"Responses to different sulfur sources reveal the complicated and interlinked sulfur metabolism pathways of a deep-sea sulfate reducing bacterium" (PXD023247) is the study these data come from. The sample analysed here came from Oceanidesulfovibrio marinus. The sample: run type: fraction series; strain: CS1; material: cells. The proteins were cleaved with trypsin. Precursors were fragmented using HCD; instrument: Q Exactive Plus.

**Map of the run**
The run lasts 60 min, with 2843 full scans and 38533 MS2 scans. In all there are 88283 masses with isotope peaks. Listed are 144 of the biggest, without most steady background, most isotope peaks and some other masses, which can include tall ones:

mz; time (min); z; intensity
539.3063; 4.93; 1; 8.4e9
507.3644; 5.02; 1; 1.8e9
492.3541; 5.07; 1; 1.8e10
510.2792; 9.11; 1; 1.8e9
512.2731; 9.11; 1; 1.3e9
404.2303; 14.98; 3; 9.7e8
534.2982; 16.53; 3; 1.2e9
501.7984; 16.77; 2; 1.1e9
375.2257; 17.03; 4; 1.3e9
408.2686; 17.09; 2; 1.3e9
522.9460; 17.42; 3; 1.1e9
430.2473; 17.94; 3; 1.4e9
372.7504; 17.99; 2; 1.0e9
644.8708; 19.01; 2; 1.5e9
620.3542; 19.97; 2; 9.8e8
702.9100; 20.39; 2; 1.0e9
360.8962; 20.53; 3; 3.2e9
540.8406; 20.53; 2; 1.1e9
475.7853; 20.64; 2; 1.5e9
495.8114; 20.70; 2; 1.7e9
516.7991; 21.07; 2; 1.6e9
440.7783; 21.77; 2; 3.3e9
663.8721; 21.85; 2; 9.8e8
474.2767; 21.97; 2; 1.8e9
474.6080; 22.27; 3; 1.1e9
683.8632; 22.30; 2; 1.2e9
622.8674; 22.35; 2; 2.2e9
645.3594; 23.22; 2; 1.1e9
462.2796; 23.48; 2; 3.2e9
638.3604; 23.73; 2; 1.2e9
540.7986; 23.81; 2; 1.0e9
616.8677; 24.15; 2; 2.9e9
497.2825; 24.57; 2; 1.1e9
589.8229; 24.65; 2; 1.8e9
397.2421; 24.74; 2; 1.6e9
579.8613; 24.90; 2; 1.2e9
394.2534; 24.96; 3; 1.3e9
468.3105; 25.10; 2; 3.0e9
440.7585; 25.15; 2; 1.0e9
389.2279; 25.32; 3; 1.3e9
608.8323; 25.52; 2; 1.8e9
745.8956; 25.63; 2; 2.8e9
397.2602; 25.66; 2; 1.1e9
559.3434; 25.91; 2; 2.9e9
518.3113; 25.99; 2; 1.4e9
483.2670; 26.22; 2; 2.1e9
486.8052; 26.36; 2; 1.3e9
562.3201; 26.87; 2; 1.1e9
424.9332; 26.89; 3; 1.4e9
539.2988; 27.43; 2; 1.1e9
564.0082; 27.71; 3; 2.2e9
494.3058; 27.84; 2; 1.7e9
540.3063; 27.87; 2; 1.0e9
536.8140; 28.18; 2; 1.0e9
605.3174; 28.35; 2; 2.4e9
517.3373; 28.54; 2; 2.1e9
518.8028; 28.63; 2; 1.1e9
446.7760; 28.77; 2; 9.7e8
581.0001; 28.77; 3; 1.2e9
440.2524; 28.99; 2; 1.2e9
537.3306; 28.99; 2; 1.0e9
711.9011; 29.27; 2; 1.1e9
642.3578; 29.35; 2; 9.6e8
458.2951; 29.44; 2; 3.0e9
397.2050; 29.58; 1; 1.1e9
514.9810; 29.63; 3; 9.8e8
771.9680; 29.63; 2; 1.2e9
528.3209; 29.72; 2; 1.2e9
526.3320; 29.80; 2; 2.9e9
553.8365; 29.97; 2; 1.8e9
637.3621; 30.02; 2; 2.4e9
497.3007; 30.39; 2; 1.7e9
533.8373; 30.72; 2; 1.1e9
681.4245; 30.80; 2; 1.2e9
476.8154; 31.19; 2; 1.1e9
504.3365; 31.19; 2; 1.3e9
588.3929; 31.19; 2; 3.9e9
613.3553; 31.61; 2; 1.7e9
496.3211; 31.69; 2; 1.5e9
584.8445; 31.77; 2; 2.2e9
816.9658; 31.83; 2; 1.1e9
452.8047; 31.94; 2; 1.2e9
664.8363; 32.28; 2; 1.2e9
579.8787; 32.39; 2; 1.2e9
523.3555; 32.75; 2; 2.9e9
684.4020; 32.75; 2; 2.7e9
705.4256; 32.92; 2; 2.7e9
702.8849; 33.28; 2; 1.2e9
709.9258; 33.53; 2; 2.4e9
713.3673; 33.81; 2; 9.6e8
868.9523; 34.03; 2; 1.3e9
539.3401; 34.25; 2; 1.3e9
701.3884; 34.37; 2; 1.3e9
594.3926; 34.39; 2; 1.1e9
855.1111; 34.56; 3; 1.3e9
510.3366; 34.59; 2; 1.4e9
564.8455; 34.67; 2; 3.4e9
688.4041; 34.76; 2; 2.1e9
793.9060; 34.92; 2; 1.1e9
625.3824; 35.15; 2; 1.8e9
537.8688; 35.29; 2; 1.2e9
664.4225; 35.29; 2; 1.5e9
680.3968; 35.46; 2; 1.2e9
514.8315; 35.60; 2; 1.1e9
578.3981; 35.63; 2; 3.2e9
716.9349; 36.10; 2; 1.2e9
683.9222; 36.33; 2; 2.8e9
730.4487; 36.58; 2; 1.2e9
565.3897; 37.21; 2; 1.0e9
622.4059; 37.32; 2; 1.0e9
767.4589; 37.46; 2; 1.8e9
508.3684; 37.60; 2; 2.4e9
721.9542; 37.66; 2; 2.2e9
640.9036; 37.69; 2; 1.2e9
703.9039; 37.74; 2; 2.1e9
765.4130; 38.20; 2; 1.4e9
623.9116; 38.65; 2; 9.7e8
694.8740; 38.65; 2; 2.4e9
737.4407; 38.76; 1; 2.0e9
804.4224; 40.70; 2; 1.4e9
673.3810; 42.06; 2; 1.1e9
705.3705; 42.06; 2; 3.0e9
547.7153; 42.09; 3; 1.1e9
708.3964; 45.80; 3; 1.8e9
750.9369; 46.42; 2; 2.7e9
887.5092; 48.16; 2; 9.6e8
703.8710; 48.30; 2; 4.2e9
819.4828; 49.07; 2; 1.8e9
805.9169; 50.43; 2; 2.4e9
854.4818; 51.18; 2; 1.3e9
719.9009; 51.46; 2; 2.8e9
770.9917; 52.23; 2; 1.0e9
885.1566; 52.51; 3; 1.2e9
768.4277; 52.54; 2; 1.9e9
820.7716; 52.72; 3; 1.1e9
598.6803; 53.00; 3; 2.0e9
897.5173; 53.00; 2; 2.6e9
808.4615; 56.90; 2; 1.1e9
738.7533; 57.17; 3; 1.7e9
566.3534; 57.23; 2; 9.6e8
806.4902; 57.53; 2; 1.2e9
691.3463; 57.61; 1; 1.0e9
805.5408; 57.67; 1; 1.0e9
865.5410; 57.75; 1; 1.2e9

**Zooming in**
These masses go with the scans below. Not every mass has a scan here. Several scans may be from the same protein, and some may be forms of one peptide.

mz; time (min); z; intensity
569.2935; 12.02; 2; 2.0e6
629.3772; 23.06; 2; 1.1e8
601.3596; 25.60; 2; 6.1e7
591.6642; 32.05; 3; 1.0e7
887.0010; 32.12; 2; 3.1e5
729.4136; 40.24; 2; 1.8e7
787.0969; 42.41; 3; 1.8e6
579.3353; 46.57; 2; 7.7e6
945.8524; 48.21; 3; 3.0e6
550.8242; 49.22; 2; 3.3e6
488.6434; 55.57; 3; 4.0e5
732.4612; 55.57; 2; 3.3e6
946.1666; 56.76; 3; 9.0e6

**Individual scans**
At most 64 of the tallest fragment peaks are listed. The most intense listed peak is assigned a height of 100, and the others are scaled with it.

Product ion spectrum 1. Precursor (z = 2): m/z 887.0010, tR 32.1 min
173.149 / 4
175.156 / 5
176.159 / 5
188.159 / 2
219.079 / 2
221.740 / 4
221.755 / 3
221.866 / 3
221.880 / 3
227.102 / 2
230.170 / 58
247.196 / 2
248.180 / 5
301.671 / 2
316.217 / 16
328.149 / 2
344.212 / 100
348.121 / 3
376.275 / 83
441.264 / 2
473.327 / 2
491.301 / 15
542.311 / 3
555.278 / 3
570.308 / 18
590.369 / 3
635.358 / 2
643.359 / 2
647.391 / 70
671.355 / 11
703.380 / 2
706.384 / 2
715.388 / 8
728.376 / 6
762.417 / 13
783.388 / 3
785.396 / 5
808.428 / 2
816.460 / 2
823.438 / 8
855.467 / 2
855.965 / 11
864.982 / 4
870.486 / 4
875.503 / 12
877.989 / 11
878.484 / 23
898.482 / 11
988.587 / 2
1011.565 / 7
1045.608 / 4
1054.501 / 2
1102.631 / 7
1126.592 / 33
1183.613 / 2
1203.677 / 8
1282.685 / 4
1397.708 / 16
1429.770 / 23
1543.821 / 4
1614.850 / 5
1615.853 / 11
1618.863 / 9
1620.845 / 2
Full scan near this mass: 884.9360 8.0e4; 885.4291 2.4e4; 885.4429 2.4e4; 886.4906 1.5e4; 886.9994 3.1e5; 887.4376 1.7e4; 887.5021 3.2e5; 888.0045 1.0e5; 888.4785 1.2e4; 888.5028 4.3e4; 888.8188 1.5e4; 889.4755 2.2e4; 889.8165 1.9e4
Fragment assignments: 376.275 [y1], 491.301 [y2], 590.369 [y3], 647.391 [y4], 762.417 [y5], 875.503 [y6], 988.587 [y7], 1045.608 [y8], 1102.631 [y9], 1203.677 [y10], 1429.770 [y12], 715.388 [y12^2+], 344.212 [b1], 441.264 [b2], 570.308 [b3], 671.355 [b4], 728.376 [b5], 785.396 [b6], 898.482 [b7], 1011.565 [b8], 1126.592 [b9], 1183.613 [b10], 1282.685 [b11], 1397.708 [b12], 706.384 [y12-H2O^2+], 316.217 [a1], 542.311 [a3], 643.359 [a4], 870.486 [a7], 877.989 [precursor-H2O^2+], 878.484 [precursor-NH3^2+], 227.102 [int. PE], 328.149 [int. PET], 555.278 [int. PETGGI], 230.170 [tag ion]
Peptide: [+229.1629]-NPETGGIIDGVDK[+229.1629]
ID confidence: 90%
Other contenders: none close
Protein: DNA repair protein RecN (E8L03_05300, A0ABX6NF48)

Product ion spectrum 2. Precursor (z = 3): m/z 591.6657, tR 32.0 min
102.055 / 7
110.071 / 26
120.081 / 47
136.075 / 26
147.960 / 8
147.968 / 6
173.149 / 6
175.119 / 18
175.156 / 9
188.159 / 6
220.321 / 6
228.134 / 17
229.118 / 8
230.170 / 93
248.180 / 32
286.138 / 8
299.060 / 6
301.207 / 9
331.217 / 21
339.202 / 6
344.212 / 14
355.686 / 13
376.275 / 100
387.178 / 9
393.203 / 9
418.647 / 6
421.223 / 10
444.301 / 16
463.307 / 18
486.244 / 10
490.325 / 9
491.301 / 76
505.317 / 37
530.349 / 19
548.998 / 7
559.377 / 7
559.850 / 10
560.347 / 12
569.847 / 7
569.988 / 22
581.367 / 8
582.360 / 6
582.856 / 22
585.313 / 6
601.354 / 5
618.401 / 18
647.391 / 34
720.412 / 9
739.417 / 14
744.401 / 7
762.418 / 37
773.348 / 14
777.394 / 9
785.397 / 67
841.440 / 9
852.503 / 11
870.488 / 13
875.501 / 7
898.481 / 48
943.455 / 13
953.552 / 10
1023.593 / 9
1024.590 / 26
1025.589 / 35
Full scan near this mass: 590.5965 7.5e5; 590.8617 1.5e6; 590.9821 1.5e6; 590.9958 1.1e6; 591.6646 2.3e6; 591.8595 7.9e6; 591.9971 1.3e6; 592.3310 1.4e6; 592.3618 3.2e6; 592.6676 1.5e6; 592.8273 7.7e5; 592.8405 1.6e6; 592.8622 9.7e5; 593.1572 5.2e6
The same neutral mass as scan 1, in a different charge state and at about the same time. The peaks in common include scan 1's b1, b6, b7, y1, y2, y4, y5 and y6.
Fragment assignments: 376.275 [y1], 491.301 [y2], 647.391 [y4], 762.418 [y5], 875.501 [y6], 344.212 [b1], 785.397 [b6], 898.481 [b7], 744.401 [y5-H2O], 870.488 [a7], 228.134 [int. GGI], 286.138 [int. IDG], 102.055 [immonium E], 230.170 [tag ion]
Peptide: [+229.1629]-NPETGGIIDGVDK[+229.1629]
ID confidence: 99%
Other contenders: none close
Protein: DNA repair protein RecN (E8L03_05300, A0ABX6NF48)

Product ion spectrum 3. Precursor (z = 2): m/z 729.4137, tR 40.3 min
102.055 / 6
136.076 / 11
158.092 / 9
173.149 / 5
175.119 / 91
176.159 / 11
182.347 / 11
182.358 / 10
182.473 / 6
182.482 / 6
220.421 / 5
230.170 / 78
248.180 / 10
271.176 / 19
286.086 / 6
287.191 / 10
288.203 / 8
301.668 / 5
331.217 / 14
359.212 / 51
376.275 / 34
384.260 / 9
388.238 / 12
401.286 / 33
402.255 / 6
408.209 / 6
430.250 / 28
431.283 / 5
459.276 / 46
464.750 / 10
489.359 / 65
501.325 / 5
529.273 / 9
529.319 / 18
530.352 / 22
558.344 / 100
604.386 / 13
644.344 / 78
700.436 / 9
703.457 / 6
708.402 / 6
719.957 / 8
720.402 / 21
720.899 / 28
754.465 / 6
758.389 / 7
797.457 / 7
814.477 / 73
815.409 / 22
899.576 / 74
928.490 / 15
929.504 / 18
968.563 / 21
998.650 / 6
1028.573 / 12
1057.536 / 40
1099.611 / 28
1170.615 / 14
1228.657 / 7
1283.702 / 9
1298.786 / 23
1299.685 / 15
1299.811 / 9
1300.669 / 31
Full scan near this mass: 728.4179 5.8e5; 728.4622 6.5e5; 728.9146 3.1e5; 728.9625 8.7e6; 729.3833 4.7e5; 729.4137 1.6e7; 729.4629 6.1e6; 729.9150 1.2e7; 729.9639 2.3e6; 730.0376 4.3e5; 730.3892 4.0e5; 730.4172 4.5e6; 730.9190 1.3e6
Fragment assignments: 175.119 [y1], 288.203 [y2], 401.286 [y3], 700.436 [y6], 814.477 [y7], 929.504 [y8], 1028.573 [y9], 1099.611 [y10], 359.212 [b1], 430.250 [b2], 529.319 [b3], 644.344 [b4], 758.389 [b5], 815.409 [b6], 928.490 [b7], 1057.536 [b8], 1170.615 [b9], 1283.702 [b10], 158.092 [y1-NH3], 271.176 [y2-NH3], 384.260 [y3-NH3], 797.457 [y7-NH3], 331.217 [a1], 402.255 [a2], 501.325 [a3], 720.402 [precursor-H2O^2+], 720.899 [precursor-NH3^2+], 102.055 [immonium E], 230.170 [tag ion]
Peptide: [+229.1629]-EAVDNGLELLR
ID confidence: 99%
Other contenders: none close
Protein: DNA repair protein RecN (E8L03_05300, A0ABX6NF48)
Probably co-isolated: [+229.1629]-GTAVPVVDLK[+229.1629] (2+, m/z 728.96): 376.275 [y1], 388.238 [b2], 459.276 [b3], 489.359 [y2], 558.344 [b4], 604.386 [y3], 703.457 [y4], 754.465 [b6], 899.576 [y6], 968.563 [b8], 998.650 [y7]

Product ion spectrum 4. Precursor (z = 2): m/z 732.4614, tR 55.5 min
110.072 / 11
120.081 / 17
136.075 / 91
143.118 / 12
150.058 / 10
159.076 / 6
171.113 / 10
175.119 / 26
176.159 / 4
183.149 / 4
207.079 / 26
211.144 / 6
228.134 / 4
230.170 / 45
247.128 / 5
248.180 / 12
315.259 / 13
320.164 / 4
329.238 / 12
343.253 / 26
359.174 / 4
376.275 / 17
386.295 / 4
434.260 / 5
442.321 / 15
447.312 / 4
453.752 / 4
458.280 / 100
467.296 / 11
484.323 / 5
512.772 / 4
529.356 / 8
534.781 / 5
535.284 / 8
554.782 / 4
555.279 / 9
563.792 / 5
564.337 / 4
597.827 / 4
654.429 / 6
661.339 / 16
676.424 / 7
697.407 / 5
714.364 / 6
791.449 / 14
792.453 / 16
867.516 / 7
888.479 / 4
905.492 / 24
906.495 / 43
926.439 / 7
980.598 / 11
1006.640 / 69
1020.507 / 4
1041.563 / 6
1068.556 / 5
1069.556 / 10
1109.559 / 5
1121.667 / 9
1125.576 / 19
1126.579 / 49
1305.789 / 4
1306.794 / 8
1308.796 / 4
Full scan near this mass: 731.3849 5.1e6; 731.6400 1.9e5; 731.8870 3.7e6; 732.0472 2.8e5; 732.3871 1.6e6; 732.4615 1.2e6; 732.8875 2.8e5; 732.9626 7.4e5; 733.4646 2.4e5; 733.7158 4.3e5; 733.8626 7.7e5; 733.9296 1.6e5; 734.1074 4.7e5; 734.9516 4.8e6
Fragment assignments: 175.119 [y1], 484.323 [y4], 654.429 [y6], 1006.640 [y10], 1121.667 [y11], 343.253 [b1], 458.280 [b2], 697.407 [b5], 867.516 [b7], 980.598 [b8], 467.296 [y4-NH3], 315.259 [a1], 230.170 [tag ion]
Peptide: [+229.1629]-LDPAALGLPLVR
ID confidence: 99%
Other contenders: none close
Protein: Transcriptional regulator (E8L03_11085, A0ABX6NFQ4)

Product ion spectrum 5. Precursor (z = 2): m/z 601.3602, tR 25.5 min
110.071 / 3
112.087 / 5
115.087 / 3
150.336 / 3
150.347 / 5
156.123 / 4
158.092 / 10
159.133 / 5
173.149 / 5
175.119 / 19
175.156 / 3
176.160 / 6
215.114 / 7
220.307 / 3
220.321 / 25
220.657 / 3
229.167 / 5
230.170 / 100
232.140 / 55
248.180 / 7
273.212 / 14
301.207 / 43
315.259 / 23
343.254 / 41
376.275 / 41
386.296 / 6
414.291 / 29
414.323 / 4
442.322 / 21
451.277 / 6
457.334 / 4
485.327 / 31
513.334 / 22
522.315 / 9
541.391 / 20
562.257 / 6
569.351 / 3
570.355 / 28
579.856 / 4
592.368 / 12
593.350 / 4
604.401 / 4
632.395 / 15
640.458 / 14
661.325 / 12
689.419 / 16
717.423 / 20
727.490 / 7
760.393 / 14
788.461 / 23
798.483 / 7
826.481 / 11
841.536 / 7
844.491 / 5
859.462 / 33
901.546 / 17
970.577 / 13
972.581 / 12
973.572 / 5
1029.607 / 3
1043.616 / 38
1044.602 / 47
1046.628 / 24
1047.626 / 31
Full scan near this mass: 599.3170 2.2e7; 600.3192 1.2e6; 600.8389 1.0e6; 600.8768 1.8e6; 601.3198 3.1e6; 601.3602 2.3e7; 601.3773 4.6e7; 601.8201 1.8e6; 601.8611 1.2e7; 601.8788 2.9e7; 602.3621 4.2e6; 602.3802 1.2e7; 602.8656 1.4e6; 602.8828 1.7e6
Fragment assignments: 175.119 [y1], 232.140 [y2], 562.257 [y5], 661.325 [y6], 760.393 [y7], 859.462 [y8], 343.254 [b1], 442.322 [b2], 541.391 [b3], 640.458 [b4], 727.490 [b5], 841.536 [b6], 970.577 [b7], 158.092 [y1-NH3], 215.114 [y2-NH3], 315.259 [a1], 414.323 [a2], 112.087 [immonium R-NH3], 230.170 [tag ion]
Peptide: [+229.1629]-IVVVSNEGR
ID confidence: 99%
Other contenders: none close
Protein: HAD family phosphatase (DQK91_13320, A0A6P1ZF41)

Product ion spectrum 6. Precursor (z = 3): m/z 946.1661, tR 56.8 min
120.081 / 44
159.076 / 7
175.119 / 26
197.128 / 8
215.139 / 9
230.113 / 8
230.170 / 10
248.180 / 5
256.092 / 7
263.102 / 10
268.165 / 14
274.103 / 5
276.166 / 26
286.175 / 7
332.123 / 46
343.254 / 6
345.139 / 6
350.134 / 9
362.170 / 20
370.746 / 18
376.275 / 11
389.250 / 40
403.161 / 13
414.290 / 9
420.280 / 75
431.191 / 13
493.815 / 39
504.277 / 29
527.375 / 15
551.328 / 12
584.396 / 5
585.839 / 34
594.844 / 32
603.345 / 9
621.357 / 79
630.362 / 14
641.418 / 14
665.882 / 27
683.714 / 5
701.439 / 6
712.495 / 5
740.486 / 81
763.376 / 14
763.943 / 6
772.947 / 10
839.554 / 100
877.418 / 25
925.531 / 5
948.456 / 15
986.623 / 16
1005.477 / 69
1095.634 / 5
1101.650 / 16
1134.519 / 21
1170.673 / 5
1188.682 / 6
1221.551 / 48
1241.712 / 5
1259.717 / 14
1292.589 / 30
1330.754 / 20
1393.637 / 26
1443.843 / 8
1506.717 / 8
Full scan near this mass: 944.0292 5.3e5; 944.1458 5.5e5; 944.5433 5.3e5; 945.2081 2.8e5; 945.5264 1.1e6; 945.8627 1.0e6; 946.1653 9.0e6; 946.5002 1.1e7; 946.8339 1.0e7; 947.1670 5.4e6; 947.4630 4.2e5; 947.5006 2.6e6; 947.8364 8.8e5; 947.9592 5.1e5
Fragment assignments: 175.119 [y1], 276.166 [y2], 389.250 [y3], 504.277 [y4], 603.345 [y5], 763.376 [y6], 877.418 [y7], 948.456 [y8], 1005.477 [y9], 1134.519 [y10], 1221.551 [y11], 1292.589 [y12], 1393.637 [y13], 1506.717 [y14], 343.254 [b1], 414.290 [b2], 527.375 [b3], 584.396 [b4], 641.418 [b5], 740.486 [b6], 839.554 [b7], 986.623 [b8], 1101.650 [b9], 1188.682 [b10], 1259.717 [b11], 1330.754 [b12], 1443.843 [b13], 1170.673 [b10-H2O], 1241.712 [b11-H2O], 712.495 [a6], 159.076 [int. SA], 197.128 [int. LT-H2O], 215.139 [int. LT], 230.113 [int. SAA], 256.092 [int. DSA-H2O], 263.102 [int. FD], 268.165 [int. ALT-H2O], 274.103 [int. DSA], 286.175 [int. ALT], 332.123 [int. FDS-H2O], 345.139 [int. DSAA], 350.134 [int. FDS], 362.170 [int. VFD], 120.081 [immonium F], 230.170 [tag ion]
Peptide: [+229.1629]-LALGGVVFDSAALTASEGANC[+57.0215]VDLTR
ID confidence: 99%
Other contenders: none close
Protein: DNA-binding response regulator (DQK91_09430, A0A6P1ZGI1)

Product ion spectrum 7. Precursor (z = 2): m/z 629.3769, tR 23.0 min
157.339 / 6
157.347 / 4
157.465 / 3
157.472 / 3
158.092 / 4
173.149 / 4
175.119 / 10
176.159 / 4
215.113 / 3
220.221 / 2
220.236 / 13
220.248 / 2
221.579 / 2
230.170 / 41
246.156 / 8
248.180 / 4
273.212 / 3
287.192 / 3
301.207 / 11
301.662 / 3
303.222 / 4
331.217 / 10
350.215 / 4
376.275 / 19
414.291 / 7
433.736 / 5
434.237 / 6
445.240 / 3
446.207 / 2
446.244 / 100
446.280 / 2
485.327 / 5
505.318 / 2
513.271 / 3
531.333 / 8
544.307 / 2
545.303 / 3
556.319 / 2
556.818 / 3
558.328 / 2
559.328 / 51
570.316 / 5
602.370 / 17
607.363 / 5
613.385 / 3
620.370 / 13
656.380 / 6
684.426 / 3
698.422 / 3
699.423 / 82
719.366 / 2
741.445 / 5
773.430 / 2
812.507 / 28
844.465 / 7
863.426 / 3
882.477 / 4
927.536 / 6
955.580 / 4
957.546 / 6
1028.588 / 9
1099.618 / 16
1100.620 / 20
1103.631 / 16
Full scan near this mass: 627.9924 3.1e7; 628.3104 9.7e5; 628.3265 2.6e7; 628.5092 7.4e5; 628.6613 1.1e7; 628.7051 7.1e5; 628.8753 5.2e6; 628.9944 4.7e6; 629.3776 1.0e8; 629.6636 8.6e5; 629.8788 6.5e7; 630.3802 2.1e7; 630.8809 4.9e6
Fragment assignments: 175.119 [y1], 773.430 [y8], 844.465 [y9], 957.546 [y10], 301.207 [b1], 414.291 [b2], 485.327 [b3], 613.385 [b4], 684.426 [b5], 741.445 [b6], 955.580 [b8], 158.092 [y1-NH3], 215.113 [y2-NH3], 556.319 [y6-H2O], 273.212 [a1], 620.370 [precursor-H2O^2+], 230.170 [tag ion]
Peptide: [+229.1629]-AIAQAGLTAGR
ID confidence: 90%
Other contenders: none close
Protein: Dynamin family protein (E8L03_14545, A0ABX6NHM7)
Probably co-isolated: [+229.1629]-TDLPPEK[+229.1629] (2+, m/z 629.38): 376.275 [y1], 446.244 [b2], 505.318 [y2], 559.328 [b3], 602.370 [y3], 656.380 [b4], 699.423 [y4], 812.507 [y5], 882.477 [b6], 927.536 [y6]

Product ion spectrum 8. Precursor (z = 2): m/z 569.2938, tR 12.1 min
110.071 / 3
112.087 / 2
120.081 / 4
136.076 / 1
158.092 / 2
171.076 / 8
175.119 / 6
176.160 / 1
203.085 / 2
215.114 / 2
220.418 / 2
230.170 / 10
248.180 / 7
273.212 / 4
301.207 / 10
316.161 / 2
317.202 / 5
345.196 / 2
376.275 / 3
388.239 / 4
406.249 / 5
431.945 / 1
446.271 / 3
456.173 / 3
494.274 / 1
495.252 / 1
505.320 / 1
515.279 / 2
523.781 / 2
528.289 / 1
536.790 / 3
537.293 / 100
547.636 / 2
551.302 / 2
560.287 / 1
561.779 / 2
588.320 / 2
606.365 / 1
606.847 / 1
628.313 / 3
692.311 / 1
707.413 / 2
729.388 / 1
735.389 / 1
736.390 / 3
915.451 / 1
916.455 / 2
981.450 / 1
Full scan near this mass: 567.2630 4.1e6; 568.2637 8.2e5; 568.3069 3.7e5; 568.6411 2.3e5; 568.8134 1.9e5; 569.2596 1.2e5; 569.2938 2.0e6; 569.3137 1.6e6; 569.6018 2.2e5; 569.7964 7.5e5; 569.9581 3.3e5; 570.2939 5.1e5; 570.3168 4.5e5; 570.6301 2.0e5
Fragment assignments: 175.119 [y1], 446.271 [y4], 345.196 [b1], 692.311 [b4], 158.092 [y1-NH3], 215.114 [y2-NH3], 316.161 [y3-NH3], 729.388 [y7-CH4SO], 628.313 [b4-CH4SO], 317.202 [a1], 537.293 [precursor-CH4SO^2+], 560.287 [precursor-H2O^2+], 112.087 [immonium R-NH3], 230.170 [tag ion]
Peptide: [+229.1629]-DM[+15.9949]AEITGR
ID confidence: 90%
Other contenders: none close
Protein: Dynamin family protein (E8L03_14545, A0ABX6NHM7)

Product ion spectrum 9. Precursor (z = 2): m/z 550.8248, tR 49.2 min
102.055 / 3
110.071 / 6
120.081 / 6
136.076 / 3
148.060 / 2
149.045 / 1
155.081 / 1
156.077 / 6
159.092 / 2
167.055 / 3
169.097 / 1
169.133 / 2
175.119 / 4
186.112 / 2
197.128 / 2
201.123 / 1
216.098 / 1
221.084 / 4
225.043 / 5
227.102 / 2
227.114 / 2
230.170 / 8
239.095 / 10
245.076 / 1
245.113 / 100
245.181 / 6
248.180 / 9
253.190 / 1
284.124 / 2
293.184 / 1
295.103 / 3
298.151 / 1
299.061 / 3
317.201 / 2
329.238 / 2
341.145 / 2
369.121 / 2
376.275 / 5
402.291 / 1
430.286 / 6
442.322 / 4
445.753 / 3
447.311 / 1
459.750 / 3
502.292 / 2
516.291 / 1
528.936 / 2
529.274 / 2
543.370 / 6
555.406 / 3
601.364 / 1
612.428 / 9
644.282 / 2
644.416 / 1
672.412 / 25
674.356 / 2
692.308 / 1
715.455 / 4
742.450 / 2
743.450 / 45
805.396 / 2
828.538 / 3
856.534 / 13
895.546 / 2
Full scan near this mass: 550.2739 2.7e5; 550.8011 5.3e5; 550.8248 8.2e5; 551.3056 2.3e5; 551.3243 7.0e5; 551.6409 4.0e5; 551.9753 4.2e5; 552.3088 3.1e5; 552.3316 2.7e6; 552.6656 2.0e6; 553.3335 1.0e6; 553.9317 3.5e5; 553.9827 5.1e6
Fragment assignments: 148.060 [y1], 245.113 [y2], 317.201 [b1], 430.286 [b2], 543.370 [b3], 672.412 [b4], 743.450 [b5], 856.534 [b6], 227.102 [y2-H2O], 402.291 [a2], 644.416 [a4], 715.455 [a5], 828.538 [a6], 102.055 [immonium E], 230.170 [tag ion]
Peptide: [+229.1629]-SLLEALPE
ID confidence: 99%
Other contenders: none close
Protein: Transcriptional regulator (E8L03_11085, A0ABX6NFQ4)

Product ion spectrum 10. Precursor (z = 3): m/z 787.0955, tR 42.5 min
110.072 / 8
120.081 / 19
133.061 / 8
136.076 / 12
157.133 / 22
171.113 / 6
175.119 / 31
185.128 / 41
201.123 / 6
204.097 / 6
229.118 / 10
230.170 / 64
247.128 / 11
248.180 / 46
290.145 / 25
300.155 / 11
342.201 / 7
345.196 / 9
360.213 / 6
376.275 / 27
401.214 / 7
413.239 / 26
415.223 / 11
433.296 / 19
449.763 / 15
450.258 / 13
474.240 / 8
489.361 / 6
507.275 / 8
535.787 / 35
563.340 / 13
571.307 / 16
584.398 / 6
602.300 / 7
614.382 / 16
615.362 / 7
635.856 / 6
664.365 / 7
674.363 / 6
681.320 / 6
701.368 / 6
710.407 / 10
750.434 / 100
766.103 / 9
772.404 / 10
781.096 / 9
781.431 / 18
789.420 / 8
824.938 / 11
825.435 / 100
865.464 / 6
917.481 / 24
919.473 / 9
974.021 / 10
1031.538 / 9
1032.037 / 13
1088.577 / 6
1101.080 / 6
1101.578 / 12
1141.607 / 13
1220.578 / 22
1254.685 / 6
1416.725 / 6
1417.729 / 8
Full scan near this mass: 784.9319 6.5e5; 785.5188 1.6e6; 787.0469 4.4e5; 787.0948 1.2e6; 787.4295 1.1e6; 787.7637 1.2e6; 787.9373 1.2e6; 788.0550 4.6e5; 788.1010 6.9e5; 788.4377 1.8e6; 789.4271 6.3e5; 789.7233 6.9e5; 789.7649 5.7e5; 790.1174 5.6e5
Fragment assignments: 175.119 [y1], 290.145 [y2], 681.320 [y5], 1220.578 [y10], 789.420 [y11^2+], 824.938 [y12^2+], 917.481 [y14^2+], 974.021 [y15^2+], 1031.538 [y16^2+], 185.128 [b2], 413.239 [b4], 157.133 [a2], 781.096 [precursor-H2O^3+], 300.155 [int. ALD], 342.201 [int. LDI], 614.382 [int. GQAK[+229.1629]], 136.076 [immonium Y], 230.170 [tag ion], 781.431 [precursor-H2O^3+ 13C], 1032.037 [y16^2+ 13C]
Peptide: LALDIGQAK[+229.1629]PDEVVYIDDR
ID confidence: 99%
Other contenders: none close
Protein: HAD family phosphatase (DQK91_13320, A0A6P1ZF41)

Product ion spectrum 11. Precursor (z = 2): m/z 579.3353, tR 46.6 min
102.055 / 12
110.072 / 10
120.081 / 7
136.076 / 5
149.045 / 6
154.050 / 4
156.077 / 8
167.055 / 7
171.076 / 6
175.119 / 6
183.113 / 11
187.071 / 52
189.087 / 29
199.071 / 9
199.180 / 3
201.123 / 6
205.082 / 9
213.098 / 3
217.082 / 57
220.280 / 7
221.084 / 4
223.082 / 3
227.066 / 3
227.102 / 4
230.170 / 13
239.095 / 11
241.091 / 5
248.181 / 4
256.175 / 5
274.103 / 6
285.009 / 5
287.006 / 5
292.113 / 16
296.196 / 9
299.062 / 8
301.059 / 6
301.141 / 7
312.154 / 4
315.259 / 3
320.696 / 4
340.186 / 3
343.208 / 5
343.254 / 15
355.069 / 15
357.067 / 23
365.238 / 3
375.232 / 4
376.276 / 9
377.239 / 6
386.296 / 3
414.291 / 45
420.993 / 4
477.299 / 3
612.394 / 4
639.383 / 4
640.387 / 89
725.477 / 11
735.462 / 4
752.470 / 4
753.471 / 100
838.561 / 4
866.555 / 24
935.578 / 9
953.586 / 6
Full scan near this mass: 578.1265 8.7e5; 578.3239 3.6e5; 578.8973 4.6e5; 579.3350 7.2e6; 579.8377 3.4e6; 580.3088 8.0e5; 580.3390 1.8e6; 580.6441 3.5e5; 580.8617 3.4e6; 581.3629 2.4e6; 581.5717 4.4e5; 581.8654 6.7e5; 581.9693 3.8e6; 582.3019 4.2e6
Fragment assignments: 205.082 [y2], 292.113 [y3], 343.254 [b1], 414.291 [b2], 640.387 [b4], 753.471 [b5], 866.555 [b6], 953.586 [b7], 187.071 [y2-H2O], 274.103 [y3-H2O], 735.462 [b5-H2O], 935.578 [b7-H2O], 315.259 [a1], 386.296 [a2], 612.394 [a4], 725.477 [a5], 838.561 [a6], 183.113 [int. LS-H2O], 189.087 [int. SE-CO], 199.071 [int. SE-H2O], 201.123 [int. LS], 217.082 [int. SE], 227.102 [int. PE], 340.186 [int. PEL], 102.055 [immonium E], 230.170 [tag ion]
Peptide: [+229.1629]-LAPELLSEG
ID confidence: 99%
Other contenders: none close
Protein: DNA-binding response regulator (DQK91_09430, A0A6P1ZGI1)

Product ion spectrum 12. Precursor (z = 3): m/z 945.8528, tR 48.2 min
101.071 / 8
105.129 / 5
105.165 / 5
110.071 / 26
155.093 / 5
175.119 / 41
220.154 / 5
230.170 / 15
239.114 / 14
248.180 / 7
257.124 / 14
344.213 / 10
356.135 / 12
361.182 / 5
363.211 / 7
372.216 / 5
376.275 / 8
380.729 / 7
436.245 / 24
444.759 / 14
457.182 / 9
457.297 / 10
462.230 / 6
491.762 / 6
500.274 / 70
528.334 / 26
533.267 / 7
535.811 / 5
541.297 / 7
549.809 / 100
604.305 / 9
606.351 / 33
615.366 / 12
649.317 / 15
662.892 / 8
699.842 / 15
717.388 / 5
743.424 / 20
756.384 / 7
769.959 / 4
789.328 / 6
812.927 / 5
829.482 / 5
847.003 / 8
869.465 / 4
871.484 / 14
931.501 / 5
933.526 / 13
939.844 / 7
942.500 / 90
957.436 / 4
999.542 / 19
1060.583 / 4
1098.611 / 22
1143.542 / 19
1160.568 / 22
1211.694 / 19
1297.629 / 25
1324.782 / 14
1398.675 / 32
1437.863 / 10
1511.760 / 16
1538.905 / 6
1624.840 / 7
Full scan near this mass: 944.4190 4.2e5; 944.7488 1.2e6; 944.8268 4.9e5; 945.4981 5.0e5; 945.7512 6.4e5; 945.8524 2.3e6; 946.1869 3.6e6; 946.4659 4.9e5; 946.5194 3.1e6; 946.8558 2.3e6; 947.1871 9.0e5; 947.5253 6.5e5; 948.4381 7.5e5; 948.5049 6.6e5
Fragment assignments: 175.119 [y1], 361.182 [y3], 462.230 [y4], 533.267 [y5], 604.305 [y6], 717.388 [y7], 942.500 [y9], 1160.568 [y10], 1297.629 [y11], 649.317 [y11^2+], 1398.675 [y12], 699.842 [y12^2+], 1511.760 [y13], 756.384 [y13^2+], 1624.840 [y14], 812.927 [y14^2+], 869.465 [y15^2+], 344.213 [b1], 457.297 [b2], 528.334 [b3], 615.366 [b4], 743.424 [b5], 871.484 [b6], 999.542 [b7], 1098.611 [b8], 1211.694 [b9], 1324.782 [b10], 1437.863 [b11], 1538.905 [b12], 1143.542 [y10-NH3], 829.482 [b13-H2O^2+], 939.844 [precursor-H2O^3+], 239.114 [int. TH], 257.124 [int. QQ], 356.135 [int. HW[+31.9898]], 457.182 [int. THW[+31.9898]], 101.071 [immonium Q], 110.071 [immonium H], 230.170 [tag ion]
Peptide: [+229.1629]-NLASQQQVLLITHW[+31.9898]PQLAATADR
ID confidence: 90%
Other contenders: none close
Protein: DNA repair protein RecN (E8L03_05300, A0ABX6NF48)

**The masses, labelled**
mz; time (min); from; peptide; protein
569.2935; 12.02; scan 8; [+229.1629]-DM[+15.9949]AEITGR; Dynamin family protein (A0ABX6NHM7)
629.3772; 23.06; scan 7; [+229.1629]-AIAQAGLTAGR; Dynamin family protein (A0ABX6NHM7)
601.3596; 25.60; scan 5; [+229.1629]-IVVVSNEGR; HAD family phosphatase (A0A6P1ZF41)
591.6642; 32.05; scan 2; [+229.1629]-NPETGGIIDGVDK[+229.1629]; DNA repair protein RecN (A0ABX6NF48)
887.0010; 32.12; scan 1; [+229.1629]-NPETGGIIDGVDK[+229.1629]; DNA repair protein RecN (A0ABX6NF48)
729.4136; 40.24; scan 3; [+229.1629]-EAVDNGLELLR; DNA repair protein RecN (A0ABX6NF48)
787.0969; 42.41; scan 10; LALDIGQAK[+229.1629]PDEVVYIDDR; HAD family phosphatase (A0A6P1ZF41)
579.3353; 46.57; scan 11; [+229.1629]-LAPELLSEG; DNA-binding response regulator (A0A6P1ZGI1)
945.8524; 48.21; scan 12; [+229.1629]-NLASQQQVLLITHW[+31.9898]PQLAATADR; DNA repair protein RecN (A0ABX6NF48)
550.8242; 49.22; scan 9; [+229.1629]-SLLEALPE; Transcriptional regulator (A0ABX6NFQ4)
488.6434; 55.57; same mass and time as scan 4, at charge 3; [+229.1629]-LDPAALGLPLVR; Transcriptional regulator (A0ABX6NFQ4)
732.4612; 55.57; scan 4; [+229.1629]-LDPAALGLPLVR; Transcriptional regulator (A0ABX6NFQ4)
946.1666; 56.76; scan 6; [+229.1629]-LALGGVVFDSAALTASEGANC[+57.0215]VDLTR; DNA-binding response regulator (A0A6P1ZGI1)

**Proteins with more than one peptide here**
- Scans 1, 2, 3 and 12: 3 peptides of DNA repair protein RecN (E8L03_05300, A0ABX6NF48). These scans cover residues 210-233 and 474-496 of its 544 residues.
- Scans 4 and 9: 2 peptides of Transcriptional regulator (E8L03_11085, A0ABX6NFQ4). These scans cover residues 19-30 and 268-275 of its 275 residues.
- Scans 5 and 10: 2 peptides of HAD family phosphatase (DQK91_13320, A0A6P1ZF41). These scans cover residues 116-124 and 161-179 of its 218 residues.
- Scans 6 and 11: 2 peptides of DNA-binding response regulator (DQK91_09430, A0A6P1ZGI1). These scans cover residues 133-158 and 228-236 of its 236 residues.
- Scans 7 and 8: 2 peptides of Dynamin family protein (E8L03_14545, A0ABX6NHM7). These scans cover residues 271-281 and 310-317 of its 517 residues.